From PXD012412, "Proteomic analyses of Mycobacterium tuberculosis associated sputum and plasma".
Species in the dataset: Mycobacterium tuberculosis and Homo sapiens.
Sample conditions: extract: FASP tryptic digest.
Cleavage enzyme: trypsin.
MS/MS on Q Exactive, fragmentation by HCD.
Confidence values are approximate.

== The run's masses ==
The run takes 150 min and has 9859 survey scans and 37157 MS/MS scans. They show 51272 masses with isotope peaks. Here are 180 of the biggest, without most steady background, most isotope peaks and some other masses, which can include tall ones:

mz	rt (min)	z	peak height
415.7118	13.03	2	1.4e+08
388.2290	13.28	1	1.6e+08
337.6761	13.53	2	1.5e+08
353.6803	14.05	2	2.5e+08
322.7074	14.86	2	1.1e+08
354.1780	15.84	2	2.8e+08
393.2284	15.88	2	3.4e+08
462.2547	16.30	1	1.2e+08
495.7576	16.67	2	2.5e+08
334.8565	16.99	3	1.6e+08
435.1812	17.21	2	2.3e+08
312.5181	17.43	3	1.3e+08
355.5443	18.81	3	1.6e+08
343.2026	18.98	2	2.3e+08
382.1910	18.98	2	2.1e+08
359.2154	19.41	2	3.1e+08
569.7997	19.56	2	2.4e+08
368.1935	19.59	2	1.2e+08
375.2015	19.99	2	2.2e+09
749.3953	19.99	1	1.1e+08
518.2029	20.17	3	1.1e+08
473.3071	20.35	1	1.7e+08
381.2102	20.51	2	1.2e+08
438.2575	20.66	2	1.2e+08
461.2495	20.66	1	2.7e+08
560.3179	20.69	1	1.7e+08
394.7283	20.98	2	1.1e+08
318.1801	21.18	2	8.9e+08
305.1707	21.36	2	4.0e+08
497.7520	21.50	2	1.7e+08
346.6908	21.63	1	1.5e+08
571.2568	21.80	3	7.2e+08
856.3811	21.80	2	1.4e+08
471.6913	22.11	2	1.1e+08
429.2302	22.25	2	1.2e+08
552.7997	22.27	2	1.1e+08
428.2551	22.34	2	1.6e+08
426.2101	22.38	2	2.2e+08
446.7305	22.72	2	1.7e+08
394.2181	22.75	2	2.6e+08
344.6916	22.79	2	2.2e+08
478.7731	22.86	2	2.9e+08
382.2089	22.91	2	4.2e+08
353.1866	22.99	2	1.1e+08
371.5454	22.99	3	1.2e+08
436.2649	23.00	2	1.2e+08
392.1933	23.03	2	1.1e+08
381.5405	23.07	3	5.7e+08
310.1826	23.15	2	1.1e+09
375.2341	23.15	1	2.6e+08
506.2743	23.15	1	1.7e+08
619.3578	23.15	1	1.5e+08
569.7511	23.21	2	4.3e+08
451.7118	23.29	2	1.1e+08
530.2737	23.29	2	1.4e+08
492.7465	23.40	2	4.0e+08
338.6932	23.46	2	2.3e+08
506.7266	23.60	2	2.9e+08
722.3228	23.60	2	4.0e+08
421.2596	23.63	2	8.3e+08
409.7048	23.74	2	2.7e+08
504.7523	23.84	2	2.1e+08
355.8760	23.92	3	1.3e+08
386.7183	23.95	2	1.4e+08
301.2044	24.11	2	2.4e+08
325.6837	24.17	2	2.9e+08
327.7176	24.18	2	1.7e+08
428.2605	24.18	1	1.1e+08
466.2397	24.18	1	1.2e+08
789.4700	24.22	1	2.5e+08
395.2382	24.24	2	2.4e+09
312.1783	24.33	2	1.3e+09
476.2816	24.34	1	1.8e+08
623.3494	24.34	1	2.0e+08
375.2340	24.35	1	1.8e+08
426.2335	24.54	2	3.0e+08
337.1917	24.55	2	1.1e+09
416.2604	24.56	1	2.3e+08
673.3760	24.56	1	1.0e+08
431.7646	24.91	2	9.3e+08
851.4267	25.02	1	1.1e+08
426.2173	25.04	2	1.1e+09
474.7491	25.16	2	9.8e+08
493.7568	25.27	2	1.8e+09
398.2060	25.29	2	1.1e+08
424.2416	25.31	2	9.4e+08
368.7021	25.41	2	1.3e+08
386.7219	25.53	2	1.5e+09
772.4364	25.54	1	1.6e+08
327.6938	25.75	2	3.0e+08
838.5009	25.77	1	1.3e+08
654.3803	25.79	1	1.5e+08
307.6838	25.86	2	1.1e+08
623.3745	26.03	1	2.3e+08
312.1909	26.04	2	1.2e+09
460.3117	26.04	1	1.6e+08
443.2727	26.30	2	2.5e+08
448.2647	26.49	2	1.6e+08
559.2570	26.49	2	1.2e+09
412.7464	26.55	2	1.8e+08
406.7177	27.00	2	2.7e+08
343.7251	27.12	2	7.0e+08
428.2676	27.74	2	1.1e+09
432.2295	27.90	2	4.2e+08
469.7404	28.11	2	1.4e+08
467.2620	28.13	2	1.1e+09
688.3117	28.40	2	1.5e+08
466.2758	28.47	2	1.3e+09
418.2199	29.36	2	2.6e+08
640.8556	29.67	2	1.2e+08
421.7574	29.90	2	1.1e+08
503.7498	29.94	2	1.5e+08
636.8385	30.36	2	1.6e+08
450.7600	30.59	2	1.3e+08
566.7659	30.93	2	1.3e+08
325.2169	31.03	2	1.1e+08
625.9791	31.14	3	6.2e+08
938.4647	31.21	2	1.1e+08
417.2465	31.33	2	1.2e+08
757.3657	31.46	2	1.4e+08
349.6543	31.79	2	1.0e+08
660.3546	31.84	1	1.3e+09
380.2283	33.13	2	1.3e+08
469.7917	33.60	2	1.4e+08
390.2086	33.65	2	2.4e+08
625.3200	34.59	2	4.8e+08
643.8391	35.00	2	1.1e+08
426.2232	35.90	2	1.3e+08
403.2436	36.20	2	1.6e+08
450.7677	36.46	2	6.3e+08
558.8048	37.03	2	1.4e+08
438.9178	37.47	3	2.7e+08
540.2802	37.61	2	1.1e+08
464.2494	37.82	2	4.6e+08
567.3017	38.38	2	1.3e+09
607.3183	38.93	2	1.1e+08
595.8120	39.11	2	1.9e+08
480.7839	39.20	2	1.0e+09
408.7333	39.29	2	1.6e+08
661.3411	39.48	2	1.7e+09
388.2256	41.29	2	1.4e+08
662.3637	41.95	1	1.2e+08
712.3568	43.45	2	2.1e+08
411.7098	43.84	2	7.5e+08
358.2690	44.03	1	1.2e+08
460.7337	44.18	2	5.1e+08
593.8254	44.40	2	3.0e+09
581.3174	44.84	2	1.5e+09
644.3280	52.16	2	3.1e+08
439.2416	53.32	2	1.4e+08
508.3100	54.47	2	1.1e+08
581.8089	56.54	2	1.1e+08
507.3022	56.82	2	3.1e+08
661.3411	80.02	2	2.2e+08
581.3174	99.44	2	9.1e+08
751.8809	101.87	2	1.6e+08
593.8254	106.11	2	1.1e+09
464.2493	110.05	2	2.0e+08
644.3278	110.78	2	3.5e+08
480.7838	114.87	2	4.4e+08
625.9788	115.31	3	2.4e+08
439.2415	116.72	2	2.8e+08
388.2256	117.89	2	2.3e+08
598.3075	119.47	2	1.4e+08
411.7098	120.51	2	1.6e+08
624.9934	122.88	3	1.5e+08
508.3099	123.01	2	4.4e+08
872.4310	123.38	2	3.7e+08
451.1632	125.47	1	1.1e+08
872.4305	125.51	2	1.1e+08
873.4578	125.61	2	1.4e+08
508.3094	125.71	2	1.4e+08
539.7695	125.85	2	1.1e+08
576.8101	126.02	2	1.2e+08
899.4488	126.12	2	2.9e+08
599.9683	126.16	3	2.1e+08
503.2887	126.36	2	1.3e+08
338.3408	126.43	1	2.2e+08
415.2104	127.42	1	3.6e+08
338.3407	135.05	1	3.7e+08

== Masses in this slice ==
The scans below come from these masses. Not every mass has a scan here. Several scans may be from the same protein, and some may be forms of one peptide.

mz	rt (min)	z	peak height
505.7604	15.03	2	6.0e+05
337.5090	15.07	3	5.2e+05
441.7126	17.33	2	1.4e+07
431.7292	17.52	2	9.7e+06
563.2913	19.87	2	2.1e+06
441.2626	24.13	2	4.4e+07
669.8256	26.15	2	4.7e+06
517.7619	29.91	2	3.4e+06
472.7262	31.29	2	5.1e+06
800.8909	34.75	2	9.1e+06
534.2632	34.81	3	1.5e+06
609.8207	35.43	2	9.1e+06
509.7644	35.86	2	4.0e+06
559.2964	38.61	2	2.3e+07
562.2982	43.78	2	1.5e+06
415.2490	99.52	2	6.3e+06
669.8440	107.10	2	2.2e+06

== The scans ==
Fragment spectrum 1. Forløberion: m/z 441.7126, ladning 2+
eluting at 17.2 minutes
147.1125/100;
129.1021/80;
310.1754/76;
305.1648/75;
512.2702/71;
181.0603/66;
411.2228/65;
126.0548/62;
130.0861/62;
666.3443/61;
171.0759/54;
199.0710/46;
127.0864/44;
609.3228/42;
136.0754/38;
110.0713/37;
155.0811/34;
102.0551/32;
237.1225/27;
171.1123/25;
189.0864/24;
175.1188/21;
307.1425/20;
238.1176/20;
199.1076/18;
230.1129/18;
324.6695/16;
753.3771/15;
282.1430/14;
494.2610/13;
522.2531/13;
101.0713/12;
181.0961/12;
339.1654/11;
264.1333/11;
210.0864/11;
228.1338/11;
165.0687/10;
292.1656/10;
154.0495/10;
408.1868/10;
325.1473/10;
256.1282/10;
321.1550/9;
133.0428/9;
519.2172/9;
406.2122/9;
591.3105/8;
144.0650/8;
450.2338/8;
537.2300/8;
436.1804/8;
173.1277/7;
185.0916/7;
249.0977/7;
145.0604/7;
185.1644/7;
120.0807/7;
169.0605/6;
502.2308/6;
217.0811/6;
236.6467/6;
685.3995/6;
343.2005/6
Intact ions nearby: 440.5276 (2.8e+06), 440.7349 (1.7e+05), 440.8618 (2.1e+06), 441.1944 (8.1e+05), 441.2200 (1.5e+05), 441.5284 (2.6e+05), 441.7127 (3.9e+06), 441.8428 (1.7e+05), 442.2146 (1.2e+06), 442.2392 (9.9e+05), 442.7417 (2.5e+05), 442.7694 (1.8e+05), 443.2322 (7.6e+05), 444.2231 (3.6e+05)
Peak annotations: 102.0551 a1 | 127.0864 int GP-CO | 129.1021 y1-H2O | 130.0861 y1-NH3 | 136.0754 Y immonium | 145.0604 int SG | 147.1125 y1 | 155.0811 int GP | 171.1123 int PT-CO | 181.0961 int PT-H2O | 189.0864 a2 | 199.0710 b2-H2O | 199.1076 int PT | 217.0811 b2 | 238.1176 int GPT-H2O | 256.1282 int GPT | 292.1656 y2-H2O | 305.1648 y5++ | 310.1754 y2 | 324.6695 y6-H2O++ | 411.2228 y3 | 494.2610 y4-H2O | 512.2702 y4 | 591.3105 y5-H2O | 609.3228 y5 | 666.3443 y6 | 753.3771 y7
Peptide matches:
* ESGPTTYK	firm, 99%
Source protein: Immunoglobulin heavy constant mu (IGHM, P01871) (or a close relative)

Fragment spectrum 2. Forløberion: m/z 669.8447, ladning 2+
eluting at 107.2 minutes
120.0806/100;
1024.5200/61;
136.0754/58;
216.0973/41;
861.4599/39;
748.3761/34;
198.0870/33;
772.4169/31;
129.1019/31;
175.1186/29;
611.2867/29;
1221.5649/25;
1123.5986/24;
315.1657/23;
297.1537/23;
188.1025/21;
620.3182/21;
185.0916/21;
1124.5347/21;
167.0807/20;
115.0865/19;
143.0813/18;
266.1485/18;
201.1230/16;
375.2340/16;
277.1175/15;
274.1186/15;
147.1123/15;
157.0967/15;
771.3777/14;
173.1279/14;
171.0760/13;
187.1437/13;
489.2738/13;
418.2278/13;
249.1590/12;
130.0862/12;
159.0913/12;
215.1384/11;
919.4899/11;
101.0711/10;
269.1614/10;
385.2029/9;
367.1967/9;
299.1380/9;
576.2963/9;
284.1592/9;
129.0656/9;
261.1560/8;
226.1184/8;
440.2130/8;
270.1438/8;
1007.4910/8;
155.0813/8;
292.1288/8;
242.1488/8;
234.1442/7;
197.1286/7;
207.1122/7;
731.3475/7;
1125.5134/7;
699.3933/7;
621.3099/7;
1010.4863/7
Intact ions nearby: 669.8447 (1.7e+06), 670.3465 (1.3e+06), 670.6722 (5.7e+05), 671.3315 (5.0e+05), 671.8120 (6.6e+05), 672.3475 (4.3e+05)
Peak annotations: 101.0711 Q immonium | 136.0754 Y immonium | 175.1186 y1 | 188.1025 a2 | 198.0870 b2-H2O | 216.0973 b2 | 297.1537 b3-H2O | 315.1657 b3 | 375.2340 y3 | 489.2738 y4 | 620.3182 y5 | 731.3475 y6-NH3 | 748.3761 y6 | 861.4599 y7 | 1007.4910 y8-NH3 | 1024.5200 y8 | 1123.5986 y9
Peptide matches:
* NTVYLQMNSLR	firm, 99%
Source protein: Immunoglobulin alpha-2 heavy chain (P0DOX2)

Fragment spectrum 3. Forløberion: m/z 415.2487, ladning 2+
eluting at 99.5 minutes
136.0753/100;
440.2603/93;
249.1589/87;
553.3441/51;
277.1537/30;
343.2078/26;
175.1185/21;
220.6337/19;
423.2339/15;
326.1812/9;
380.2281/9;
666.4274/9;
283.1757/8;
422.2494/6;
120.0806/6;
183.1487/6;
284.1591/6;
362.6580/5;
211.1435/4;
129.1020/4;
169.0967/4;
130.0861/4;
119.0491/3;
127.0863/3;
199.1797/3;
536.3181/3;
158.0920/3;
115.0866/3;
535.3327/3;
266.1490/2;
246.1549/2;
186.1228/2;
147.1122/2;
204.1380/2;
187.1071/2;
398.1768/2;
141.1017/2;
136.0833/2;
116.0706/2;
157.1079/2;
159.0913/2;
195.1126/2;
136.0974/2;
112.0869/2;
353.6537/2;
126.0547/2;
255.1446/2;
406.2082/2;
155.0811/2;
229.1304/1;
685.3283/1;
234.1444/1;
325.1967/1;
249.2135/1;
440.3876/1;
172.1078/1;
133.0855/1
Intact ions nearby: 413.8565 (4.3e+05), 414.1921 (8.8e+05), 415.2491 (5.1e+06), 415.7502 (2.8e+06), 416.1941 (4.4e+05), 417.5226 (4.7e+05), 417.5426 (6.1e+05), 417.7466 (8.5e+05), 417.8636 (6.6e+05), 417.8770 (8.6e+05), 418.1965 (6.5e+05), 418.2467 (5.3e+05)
Peak annotations: 112.0869 R-NH3 immonium | 136.0753 Y immonium | 141.1017 int PA-CO | 157.1079 y1-H2O | 158.0920 y1-NH3 | 169.0967 int PA | 175.1185 y1 | 183.1487 int LP-CO | 195.1126 int PP | 211.1435 int LP | 220.6337 y4++ | 229.1304 y2-NH3 | 246.1549 y2 | 249.1589 a2 | 266.1490 int PPA | 277.1537 b2 | 325.1967 y3-H2O | 326.1812 y3-NH3 | 343.2078 y3 | 422.2494 y4-H2O | 423.2339 y4-NH3 | 440.2603 y4 | 536.3181 y5-NH3 | 553.3441 y5 | 666.4274 y6
Peptide matches:
* YLLPPAR	firm, 99%
Source protein: Immunoglobulin heavy constant mu (IGHM, P01871) (or a close relative)

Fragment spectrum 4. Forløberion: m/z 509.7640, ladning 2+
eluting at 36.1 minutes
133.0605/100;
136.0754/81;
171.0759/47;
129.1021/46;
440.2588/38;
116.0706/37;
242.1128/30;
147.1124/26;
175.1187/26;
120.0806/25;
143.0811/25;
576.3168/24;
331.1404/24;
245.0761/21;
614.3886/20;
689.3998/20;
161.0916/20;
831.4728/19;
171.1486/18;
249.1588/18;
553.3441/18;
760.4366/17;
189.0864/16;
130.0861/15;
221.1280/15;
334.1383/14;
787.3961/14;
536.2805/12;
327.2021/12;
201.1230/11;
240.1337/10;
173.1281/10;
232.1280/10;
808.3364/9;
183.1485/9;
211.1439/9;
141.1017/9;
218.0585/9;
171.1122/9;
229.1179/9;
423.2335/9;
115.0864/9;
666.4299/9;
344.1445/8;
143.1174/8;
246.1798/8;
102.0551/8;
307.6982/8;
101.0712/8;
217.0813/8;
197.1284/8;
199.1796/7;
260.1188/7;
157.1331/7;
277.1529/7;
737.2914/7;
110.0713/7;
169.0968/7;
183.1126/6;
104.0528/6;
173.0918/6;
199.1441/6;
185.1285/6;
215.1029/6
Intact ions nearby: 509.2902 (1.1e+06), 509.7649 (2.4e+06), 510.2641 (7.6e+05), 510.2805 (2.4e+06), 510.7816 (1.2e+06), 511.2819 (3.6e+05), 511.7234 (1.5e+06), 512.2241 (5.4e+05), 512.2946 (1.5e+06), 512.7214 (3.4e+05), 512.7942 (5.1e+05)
Peak annotations: 102.0551 E immonium | 104.0528 M immonium | 133.0605 y1 | 215.1029 y2-NH3 | 232.1280 y2 | 344.1445 y3-NH3 | 787.3961 b7
Peptide matches:
* MKGLIDEVN	speculative, 30%
Source protein: Fibrinogen alpha chain (FGA, P02671), if the peptide is right

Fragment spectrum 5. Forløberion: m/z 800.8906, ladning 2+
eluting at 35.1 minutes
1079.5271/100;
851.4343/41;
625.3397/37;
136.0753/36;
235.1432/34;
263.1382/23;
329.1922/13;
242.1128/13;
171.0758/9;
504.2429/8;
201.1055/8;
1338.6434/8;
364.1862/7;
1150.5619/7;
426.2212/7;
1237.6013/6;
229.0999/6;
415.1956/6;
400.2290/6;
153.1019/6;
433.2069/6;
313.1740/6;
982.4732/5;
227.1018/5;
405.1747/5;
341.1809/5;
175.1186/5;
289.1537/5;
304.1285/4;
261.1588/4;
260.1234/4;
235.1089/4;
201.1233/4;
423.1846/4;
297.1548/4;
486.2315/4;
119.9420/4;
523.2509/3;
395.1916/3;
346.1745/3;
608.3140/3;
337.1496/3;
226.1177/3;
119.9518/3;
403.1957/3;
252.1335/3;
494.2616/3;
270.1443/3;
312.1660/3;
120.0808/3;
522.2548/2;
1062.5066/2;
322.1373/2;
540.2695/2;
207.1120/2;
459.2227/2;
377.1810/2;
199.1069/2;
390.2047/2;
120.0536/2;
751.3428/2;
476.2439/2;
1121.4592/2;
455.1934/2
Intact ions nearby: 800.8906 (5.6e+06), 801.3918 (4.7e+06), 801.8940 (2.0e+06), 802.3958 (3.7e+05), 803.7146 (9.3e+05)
Peak annotations: 136.0753 Y immonium | 175.1186 y1 | 199.1069 int PE-CO | 201.1055 int PM-CO | 201.1233 int VT | 226.1177 int PQ | 227.1018 int PE | 229.0999 int PM | 235.1432 a2 | 242.1128 int TSA-H2O | 260.1234 int TSA | 263.1382 b2 | 297.1548 int PQA | 312.1660 y3-NH3 | 329.1922 y3 | 346.1745 b3-H2O | 364.1862 b3 | 400.2290 y4 | 426.2212 y8++ | 433.2069 b4-H2O | 455.1934 int PMPE | 494.2616 a5 | 504.2429 b5-H2O | 522.2548 b5 | 523.2509 int PEPQA | 540.2695 y10++ | 608.3140 y6-NH3 | 625.3397 y6 | 851.4343 y8 | 982.4732 y9 | 1062.5066 y10-NH3 | 1079.5271 y10 | 1150.5619 y11 | 1237.6013 y12 | 1338.6434 y13
Peptide matches:
* YVTSAPMPEPQAPGR	firm, 99%
Source protein: Immunoglobulin heavy constant mu (IGHM, P01871) (or a close relative)

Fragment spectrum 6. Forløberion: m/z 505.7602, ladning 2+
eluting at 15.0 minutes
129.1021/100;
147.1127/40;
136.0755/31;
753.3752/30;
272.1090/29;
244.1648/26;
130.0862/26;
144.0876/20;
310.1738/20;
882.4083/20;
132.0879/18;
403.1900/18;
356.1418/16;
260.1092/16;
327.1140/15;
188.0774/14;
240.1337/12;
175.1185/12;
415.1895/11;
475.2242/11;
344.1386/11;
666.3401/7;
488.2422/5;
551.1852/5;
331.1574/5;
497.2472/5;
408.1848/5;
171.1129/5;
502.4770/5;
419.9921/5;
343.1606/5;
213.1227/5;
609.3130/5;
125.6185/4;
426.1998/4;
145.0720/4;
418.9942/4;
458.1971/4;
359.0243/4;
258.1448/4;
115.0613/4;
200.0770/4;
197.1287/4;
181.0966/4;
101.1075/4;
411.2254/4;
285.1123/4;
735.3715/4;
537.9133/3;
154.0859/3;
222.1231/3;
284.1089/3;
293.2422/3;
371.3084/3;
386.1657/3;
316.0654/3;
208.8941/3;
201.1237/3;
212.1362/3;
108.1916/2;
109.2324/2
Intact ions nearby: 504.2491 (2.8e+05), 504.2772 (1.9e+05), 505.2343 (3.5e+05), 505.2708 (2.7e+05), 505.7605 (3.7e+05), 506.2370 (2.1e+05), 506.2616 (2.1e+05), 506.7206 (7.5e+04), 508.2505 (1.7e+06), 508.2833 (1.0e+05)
Against scan 1, the neutral mass is about 128.10 Da heavier. The peaks in common include that scan's y1, y2, y3, y5, y6 and y7.
Peak annotations: 101.1075 a1 | 129.1021 y1-H2O | 130.0862 y1-NH3 | 136.0755 Y immonium | 147.1127 y1 | 240.1337 b2-H2O | 258.1448 b2 | 310.1738 y2 | 343.1606 int SGPT | 411.2254 y3 | 497.2472 p-NH3++ | 609.3130 y5 | 666.3401 y6 | 735.3715 y7-H2O | 753.3752 y7 | 882.4083 y8
Peptide matches:
* KESGPTTYK	firm, 99%
Source protein: Immunoglobulin heavy constant mu (IGHM, P01871) (or a close relative)

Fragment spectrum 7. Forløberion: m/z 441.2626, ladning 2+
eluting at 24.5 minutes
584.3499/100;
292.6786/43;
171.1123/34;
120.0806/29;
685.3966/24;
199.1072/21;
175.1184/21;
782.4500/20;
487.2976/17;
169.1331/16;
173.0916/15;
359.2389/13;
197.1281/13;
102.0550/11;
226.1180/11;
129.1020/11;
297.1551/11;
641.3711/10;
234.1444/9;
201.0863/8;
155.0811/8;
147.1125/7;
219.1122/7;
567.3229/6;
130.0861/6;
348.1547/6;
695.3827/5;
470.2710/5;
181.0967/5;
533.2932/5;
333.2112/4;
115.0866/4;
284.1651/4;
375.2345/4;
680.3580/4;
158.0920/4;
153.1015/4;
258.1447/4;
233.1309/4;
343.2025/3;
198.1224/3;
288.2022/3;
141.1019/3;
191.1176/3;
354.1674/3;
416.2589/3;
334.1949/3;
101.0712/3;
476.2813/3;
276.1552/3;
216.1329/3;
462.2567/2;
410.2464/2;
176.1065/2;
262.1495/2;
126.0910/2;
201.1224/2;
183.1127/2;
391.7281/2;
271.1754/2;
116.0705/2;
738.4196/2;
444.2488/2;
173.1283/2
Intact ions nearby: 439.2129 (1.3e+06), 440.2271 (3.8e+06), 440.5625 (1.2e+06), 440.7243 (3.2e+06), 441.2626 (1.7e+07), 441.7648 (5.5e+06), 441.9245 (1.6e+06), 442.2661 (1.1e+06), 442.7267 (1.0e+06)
Peak annotations: 101.0712 Q immonium | 158.0920 y1-NH3 | 169.1331 a2 | 171.1123 int PT-CO | 175.1184 y1 | 181.0967 int PT-H2O | 197.1281 b2 | 198.1224 int PQ-CO | 199.1072 int PT | 226.1180 int PQ | 271.1754 y2-NH3 | 284.1651 y5-NH3++ | 288.2022 y2 | 292.6786 y5++ | 297.1551 int PQA | 334.1949 y6-H2O++ | 343.2025 y6++ | 359.2389 y3 | 391.7281 y7++ | 470.2710 y4-NH3 | 487.2976 y4 | 567.3229 y5-NH3 | 584.3499 y5 | 685.3966 y6 | 782.4500 y7
Peptide matches:
* VPTPQAIR	firm, 99%
Source protein: Peptidoglycan recognition protein 1 (PGLYRP1, O75594)

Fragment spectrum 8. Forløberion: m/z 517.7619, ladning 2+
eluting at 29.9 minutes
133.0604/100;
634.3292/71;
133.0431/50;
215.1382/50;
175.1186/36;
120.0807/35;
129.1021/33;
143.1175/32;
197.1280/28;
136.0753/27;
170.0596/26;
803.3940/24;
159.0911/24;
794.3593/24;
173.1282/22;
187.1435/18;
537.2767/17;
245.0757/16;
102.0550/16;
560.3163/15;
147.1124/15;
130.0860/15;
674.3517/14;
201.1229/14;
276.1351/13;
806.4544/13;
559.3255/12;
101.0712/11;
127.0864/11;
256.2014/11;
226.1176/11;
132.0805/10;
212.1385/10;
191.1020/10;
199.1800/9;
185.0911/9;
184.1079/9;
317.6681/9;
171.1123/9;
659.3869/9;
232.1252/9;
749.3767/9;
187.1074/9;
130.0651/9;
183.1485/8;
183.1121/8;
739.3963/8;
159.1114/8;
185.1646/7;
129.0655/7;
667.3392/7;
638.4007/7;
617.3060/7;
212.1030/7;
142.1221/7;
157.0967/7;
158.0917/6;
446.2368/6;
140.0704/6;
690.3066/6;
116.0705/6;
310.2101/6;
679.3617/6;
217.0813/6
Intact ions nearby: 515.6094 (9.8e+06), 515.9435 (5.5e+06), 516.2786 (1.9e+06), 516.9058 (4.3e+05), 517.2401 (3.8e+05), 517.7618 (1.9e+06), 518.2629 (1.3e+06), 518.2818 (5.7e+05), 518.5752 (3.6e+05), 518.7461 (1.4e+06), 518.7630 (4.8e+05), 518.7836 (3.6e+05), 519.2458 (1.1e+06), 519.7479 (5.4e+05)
Peak annotations: 102.0550 E immonium | 133.0604 y1 | 212.1385 b2-CH4SO | 232.1252 y2 | 276.1351 b2 | 446.2368 b4 | 559.3255 b5 | 674.3517 b6 | 739.3963 b7-CH4SO | 803.3940 b7
Peptide matches:
* M(ox)KGLIDEVN	firm, 99%
Source protein: Fibrinogen alpha chain (FGA, P02671)

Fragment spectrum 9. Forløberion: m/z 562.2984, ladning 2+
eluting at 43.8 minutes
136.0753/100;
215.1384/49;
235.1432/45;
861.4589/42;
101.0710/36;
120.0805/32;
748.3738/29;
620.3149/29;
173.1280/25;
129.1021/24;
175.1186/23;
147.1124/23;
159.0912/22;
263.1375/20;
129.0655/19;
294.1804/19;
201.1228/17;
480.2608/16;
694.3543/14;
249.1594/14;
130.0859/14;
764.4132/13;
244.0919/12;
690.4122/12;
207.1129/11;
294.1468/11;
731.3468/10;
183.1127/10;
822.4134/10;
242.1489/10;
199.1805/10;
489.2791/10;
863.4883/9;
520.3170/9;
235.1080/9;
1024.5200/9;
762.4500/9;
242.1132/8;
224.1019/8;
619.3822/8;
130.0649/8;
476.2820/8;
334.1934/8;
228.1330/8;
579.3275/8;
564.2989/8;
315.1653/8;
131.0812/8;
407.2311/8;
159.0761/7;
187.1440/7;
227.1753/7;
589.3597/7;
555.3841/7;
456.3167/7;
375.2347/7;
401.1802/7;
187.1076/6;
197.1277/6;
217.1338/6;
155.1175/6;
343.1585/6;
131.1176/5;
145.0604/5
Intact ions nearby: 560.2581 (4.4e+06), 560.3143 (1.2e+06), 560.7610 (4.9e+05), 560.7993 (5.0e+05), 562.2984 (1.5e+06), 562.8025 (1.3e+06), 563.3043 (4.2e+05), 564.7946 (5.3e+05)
Against scan 2, the neutral mass is about 215.09 Da lighter. Recurring here: that scan's y1, y3, y4, y5, y6, y7 and y8.
Peak annotations: 101.0710 Q immonium | 136.0753 Y immonium | 175.1186 y1 | 235.1432 a2 | 263.1375 b2 | 315.1653 int NSL | 375.2347 y3 | 489.2791 y4 | 620.3149 y5 | 731.3468 b6-H2O | 748.3738 y6 | 861.4589 y7 | 1024.5200 y8
Peptide matches:
* VYLQMNSLR	firm, 99%
Source protein: Immunoglobulin alpha-2 heavy chain (P0DOX2)

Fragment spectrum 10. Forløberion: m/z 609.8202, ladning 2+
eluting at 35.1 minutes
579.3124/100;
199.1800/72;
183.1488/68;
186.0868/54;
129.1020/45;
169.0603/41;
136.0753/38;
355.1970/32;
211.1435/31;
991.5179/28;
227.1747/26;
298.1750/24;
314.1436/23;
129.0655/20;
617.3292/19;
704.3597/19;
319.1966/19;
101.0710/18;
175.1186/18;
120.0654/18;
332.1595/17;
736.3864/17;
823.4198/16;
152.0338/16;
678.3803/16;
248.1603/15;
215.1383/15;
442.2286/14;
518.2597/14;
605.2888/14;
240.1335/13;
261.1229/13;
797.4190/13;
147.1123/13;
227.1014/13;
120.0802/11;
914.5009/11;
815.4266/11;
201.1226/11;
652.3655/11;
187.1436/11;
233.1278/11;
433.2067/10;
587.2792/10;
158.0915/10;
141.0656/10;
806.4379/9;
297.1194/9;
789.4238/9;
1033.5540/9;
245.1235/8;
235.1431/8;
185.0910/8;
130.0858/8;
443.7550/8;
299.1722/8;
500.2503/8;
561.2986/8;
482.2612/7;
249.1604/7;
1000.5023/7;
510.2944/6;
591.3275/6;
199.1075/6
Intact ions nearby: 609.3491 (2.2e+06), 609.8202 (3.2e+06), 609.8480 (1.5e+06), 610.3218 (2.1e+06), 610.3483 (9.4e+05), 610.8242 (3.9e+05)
Peak annotations: 101.0710 Q immonium | 120.0654 y1 | 136.0753 Y immonium | 158.0915 a2 | 169.0603 b2-NH3 | 186.0868 b2 | 201.1226 y2-H2O | 510.2944 y4 | 736.3864 y6 | 823.4198 y7 | 1000.5023 b9 | 1033.5540 y9
Peptide matches:
* GQPLSPEKYVT	firm, 99%
Source protein: Immunoglobulin heavy constant mu (IGHM, P01871)

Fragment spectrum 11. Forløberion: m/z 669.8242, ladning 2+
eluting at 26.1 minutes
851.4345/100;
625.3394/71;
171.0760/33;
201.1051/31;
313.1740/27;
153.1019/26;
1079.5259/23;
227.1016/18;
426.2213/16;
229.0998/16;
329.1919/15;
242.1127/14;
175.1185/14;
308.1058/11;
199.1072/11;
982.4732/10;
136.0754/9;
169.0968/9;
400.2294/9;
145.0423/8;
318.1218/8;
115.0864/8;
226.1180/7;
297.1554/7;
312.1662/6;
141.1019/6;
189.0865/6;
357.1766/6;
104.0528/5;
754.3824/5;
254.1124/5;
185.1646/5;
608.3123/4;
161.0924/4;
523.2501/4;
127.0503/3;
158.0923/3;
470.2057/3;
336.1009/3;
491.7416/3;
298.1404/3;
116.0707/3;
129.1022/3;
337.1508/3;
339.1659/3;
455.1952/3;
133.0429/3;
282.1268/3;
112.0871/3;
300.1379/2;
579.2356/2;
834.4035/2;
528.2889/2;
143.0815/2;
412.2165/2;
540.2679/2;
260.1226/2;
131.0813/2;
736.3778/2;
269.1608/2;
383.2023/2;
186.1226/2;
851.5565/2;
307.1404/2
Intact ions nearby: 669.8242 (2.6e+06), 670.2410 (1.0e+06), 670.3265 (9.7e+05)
Compared with scan 5, the neutral mass is about 262.13 Da lighter. Recurring here: that scan's y3, y4, y6, y8, y8++, y9, y10 and y10++. Shifted by that mass: that scan's b5 to 260.1226 (b3 here).
Peak annotations: 104.0528 M immonium | 112.0871 R-NH3 immonium | 141.1019 int AP-CO | 158.0923 y1-NH3 | 161.0924 a2 | 169.0968 int AP | 171.0760 b2-H2O | 175.1185 y1 | 189.0865 b2 | 199.1072 int PE-CO | 201.1051 int PM-CO | 226.1180 int PQ | 227.1016 int PE | 229.0998 int PM | 242.1127 b3-H2O | 260.1226 b3 | 297.1554 int PQA | 300.1379 int APM | 312.1662 y3-NH3 | 313.1740 y6++ | 329.1919 y3 | 339.1659 b4-H2O | 357.1766 b4 | 383.2023 y4-NH3 | 400.2294 y4 | 426.2213 y8++ | 455.1952 int PMPE | 470.2057 b5-H2O | 491.7416 y9++ | 523.2501 int PEPQA | 528.2889 y5 | 540.2679 y10++ | 608.3123 y6-NH3 | 625.3394 y6 | 736.3778 y7-H2O | 754.3824 y7 | 834.4035 y8-NH3 | 851.4345 y8 | 982.4732 y9 | 1079.5259 y10
Peptide matches:
* TSAPMPEPQAPGR	firm, 99%
Source protein: Immunoglobulin heavy constant mu (IGHM, P01871) (or a close relative)

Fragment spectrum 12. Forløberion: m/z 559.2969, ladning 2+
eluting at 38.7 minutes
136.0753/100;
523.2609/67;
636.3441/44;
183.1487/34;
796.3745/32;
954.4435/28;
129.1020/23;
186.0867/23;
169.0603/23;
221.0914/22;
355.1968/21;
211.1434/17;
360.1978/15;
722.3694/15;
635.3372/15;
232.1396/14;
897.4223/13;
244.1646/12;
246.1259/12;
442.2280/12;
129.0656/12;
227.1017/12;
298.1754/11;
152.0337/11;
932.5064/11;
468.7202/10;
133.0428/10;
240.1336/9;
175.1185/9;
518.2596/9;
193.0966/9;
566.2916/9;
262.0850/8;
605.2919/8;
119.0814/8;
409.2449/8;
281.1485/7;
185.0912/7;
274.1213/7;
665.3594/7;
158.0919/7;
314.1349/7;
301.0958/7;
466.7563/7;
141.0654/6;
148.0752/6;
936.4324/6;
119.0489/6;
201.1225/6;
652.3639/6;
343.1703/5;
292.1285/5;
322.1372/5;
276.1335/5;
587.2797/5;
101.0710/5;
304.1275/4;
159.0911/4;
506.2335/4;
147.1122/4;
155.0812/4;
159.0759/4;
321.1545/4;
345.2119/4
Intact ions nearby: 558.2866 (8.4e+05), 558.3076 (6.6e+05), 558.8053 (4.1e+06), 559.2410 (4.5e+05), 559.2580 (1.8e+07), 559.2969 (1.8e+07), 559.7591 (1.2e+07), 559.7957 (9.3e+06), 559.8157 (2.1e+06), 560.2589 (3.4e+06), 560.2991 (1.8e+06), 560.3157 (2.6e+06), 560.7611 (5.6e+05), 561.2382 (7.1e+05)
Compared with scan 10, this peptide measures about 101.05 Da lighter. Shared peaks include scan 10's b2. Moved by the same mass: that scan's y4 to 409.2449 (y3 here), y6 to 635.3372 (y5 here), y7 to 722.3694 (y6 here), y9 to 932.5064 (y8 here).
Peak annotations: 101.0710 Q immonium | 136.0753 Y immonium | 158.0919 a2 | 169.0603 b2-NH3 | 186.0867 b2 | 281.1485 y2 | 298.1754 int PLS | 314.1349 int SPE | 355.1968 int PEK | 409.2449 y3 | 442.2280 int SPEK | 466.7563 y8++ | 518.2596 int PEKY | 635.3372 y5 | 652.3639 int PLSPEK | 722.3694 y6 | 932.5064 y8
Peptide matches:
* GQPLSPEKYV	firm, 99%
Source protein: Immunoglobulin heavy constant mu (IGHM, P01871)

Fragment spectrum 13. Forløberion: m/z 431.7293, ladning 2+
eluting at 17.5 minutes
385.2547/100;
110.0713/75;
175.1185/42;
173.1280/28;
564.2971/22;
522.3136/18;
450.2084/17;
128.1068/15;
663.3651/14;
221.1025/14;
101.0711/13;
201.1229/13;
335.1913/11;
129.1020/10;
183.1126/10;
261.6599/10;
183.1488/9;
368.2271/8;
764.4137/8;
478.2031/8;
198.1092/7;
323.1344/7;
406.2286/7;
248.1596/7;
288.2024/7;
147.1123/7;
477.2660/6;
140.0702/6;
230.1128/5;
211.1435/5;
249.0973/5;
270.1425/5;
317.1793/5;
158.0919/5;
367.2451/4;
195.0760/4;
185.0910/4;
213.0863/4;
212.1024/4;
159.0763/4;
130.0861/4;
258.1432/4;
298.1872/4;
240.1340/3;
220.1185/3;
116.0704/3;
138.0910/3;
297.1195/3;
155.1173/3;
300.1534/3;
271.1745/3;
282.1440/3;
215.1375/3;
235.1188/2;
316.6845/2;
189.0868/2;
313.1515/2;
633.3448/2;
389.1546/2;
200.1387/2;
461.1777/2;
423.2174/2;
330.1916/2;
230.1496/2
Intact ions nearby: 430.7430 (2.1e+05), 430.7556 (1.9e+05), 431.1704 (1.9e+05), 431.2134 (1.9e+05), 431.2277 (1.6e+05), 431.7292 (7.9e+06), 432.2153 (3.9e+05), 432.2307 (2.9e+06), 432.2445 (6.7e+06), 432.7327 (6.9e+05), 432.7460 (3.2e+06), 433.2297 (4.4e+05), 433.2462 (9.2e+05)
Peak annotations: 110.0713 H immonium | 158.0919 y1-NH3 | 175.1185 y1 | 183.1488 int PL-CO | 185.0910 int PD-CO | 211.1435 int PL | 213.0863 int PD | 235.1188 int HP | 261.6599 y4++ | 271.1745 y2-NH3 | 288.2024 y2 | 323.1344 b4-H2O | 367.2451 y3-H2O | 368.2271 y3-NH3 | 385.2547 y3 | 423.2174 p-NH3++ | 450.2084 a5 | 478.2031 b5 | 522.3136 y4
Peptide matches:
* APDGHPLR	good, 95%
Source protein: StAR-related lipid transfer protein 8 (STARD8, Q92502)

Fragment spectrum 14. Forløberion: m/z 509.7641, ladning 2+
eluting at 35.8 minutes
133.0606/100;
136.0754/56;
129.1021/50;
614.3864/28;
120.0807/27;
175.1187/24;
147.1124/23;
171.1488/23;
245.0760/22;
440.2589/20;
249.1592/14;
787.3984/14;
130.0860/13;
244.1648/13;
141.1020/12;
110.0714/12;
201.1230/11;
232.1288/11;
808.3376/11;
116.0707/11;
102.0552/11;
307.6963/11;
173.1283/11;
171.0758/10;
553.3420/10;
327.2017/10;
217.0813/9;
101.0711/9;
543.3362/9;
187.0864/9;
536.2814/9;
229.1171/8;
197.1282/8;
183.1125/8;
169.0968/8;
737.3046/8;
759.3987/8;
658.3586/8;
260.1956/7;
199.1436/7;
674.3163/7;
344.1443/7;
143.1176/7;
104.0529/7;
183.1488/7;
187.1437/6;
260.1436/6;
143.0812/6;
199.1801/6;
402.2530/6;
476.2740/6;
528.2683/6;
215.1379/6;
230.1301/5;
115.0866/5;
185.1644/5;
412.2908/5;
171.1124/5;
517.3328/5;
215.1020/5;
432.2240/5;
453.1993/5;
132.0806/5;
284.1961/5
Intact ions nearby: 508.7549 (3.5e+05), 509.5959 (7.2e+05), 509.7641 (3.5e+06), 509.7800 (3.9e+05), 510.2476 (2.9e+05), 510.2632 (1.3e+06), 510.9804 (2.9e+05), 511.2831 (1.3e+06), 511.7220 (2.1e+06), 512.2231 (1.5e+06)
Compared with scan 8, this peptide measures about 16.00 Da lighter. Shared peaks include scan 8's y1 and y2. Moved by the same mass: scan 8's b2 to 260.1436, b5 to 543.3362, b6 to 658.3586, b7 to 787.3984.
Peak annotations: 102.0552 E immonium | 104.0529 M immonium | 133.0606 y1 | 215.1020 y2-NH3 | 232.1288 y2 | 260.1436 b2 | 284.1961 int GLI | 344.1443 y3-NH3 | 412.2908 int KGLI | 543.3362 b5 | 658.3586 b6 | 759.3987 y7 | 787.3984 b7
Peptide matches:
* MKGLIDEVN	firm, 98%
Source protein: Fibrinogen alpha chain (FGA, P02671)

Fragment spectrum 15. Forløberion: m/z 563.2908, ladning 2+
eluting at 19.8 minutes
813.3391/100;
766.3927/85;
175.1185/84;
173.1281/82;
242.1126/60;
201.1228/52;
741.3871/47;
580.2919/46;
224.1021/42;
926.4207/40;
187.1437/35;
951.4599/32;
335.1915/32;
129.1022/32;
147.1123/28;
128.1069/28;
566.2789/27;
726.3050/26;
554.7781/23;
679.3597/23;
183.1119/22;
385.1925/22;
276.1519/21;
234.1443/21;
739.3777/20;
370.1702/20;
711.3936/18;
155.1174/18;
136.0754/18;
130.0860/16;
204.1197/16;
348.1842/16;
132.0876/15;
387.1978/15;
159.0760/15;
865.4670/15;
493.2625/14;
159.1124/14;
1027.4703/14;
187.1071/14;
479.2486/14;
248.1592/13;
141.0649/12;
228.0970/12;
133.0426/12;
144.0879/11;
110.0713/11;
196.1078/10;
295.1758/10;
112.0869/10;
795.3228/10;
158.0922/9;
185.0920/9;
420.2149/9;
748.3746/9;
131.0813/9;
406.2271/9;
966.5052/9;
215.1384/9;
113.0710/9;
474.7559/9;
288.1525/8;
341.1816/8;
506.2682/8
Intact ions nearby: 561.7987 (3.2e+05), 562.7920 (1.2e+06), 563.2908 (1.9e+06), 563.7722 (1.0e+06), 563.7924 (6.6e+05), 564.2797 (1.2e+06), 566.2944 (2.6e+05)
Peak annotations: 112.0869 R-NH3 immonium | 158.0922 y1-NH3 | 175.1185 y1 | 370.1702 y3-NH3 | 385.1925 b3 | 387.1978 y3 | 506.2682 y9++ | 554.7781 p-NH3++ | 739.3777 b7 | 741.3871 y7 | 951.4599 b9
Peptide matches:
* NNRPSGIPDR	tentative, 55%
Source protein: Immunoglobulin lambda variable 3-19 (IGLV3-19, P01714), if the peptide is right

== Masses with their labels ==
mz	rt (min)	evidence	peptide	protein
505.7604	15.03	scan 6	KESGPTTYK	IGHM (or a close relative)
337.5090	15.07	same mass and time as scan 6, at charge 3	KESGPTTYK	IGHM (or a close relative)
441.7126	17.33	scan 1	ESGPTTYK	IGHM (or a close relative)
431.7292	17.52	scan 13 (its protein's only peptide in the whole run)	APDGHPLR	STARD8 (rests on one peptide)
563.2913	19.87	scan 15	NNRPSGIPDR (uncertain)	IGLV3-19, if the peptide is right
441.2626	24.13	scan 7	VPTPQAIR	PGLYRP1
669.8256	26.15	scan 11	TSAPMPEPQAPGR	IGHM (or a close relative)
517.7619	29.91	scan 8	M(ox)KGLIDEVN	FGA
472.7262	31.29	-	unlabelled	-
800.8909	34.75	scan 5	YVTSAPMPEPQAPGR	IGHM (or a close relative)
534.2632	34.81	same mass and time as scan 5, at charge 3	YVTSAPMPEPQAPGR	IGHM (or a close relative)
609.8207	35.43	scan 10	GQPLSPEKYVT	IGHM
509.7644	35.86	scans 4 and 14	MKGLIDEVN	FGA
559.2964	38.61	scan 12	GQPLSPEKYV	IGHM
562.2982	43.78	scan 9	VYLQMNSLR	Immunoglobulin alpha-2 heavy chain (P0DOX2)
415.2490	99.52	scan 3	YLLPPAR	IGHM (or a close relative)
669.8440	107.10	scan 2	NTVYLQMNSLR	Immunoglobulin alpha-2 heavy chain (P0DOX2)

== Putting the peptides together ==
- Scans 1, 3, 5, 6, 10, 11 and 12: 7 peptides of Immunoglobulin heavy constant mu (IGHM, P01871). These scans cover residues 169-177, 332-338 and 369-391 of its 474 residues. 5 of the peptides could also come from a close relative.
- Scans 2 and 9: 2 peptides of Immunoglobulin alpha-2 heavy chain (P0DOX2). These scans cover residues 76-86 of its 455 residues.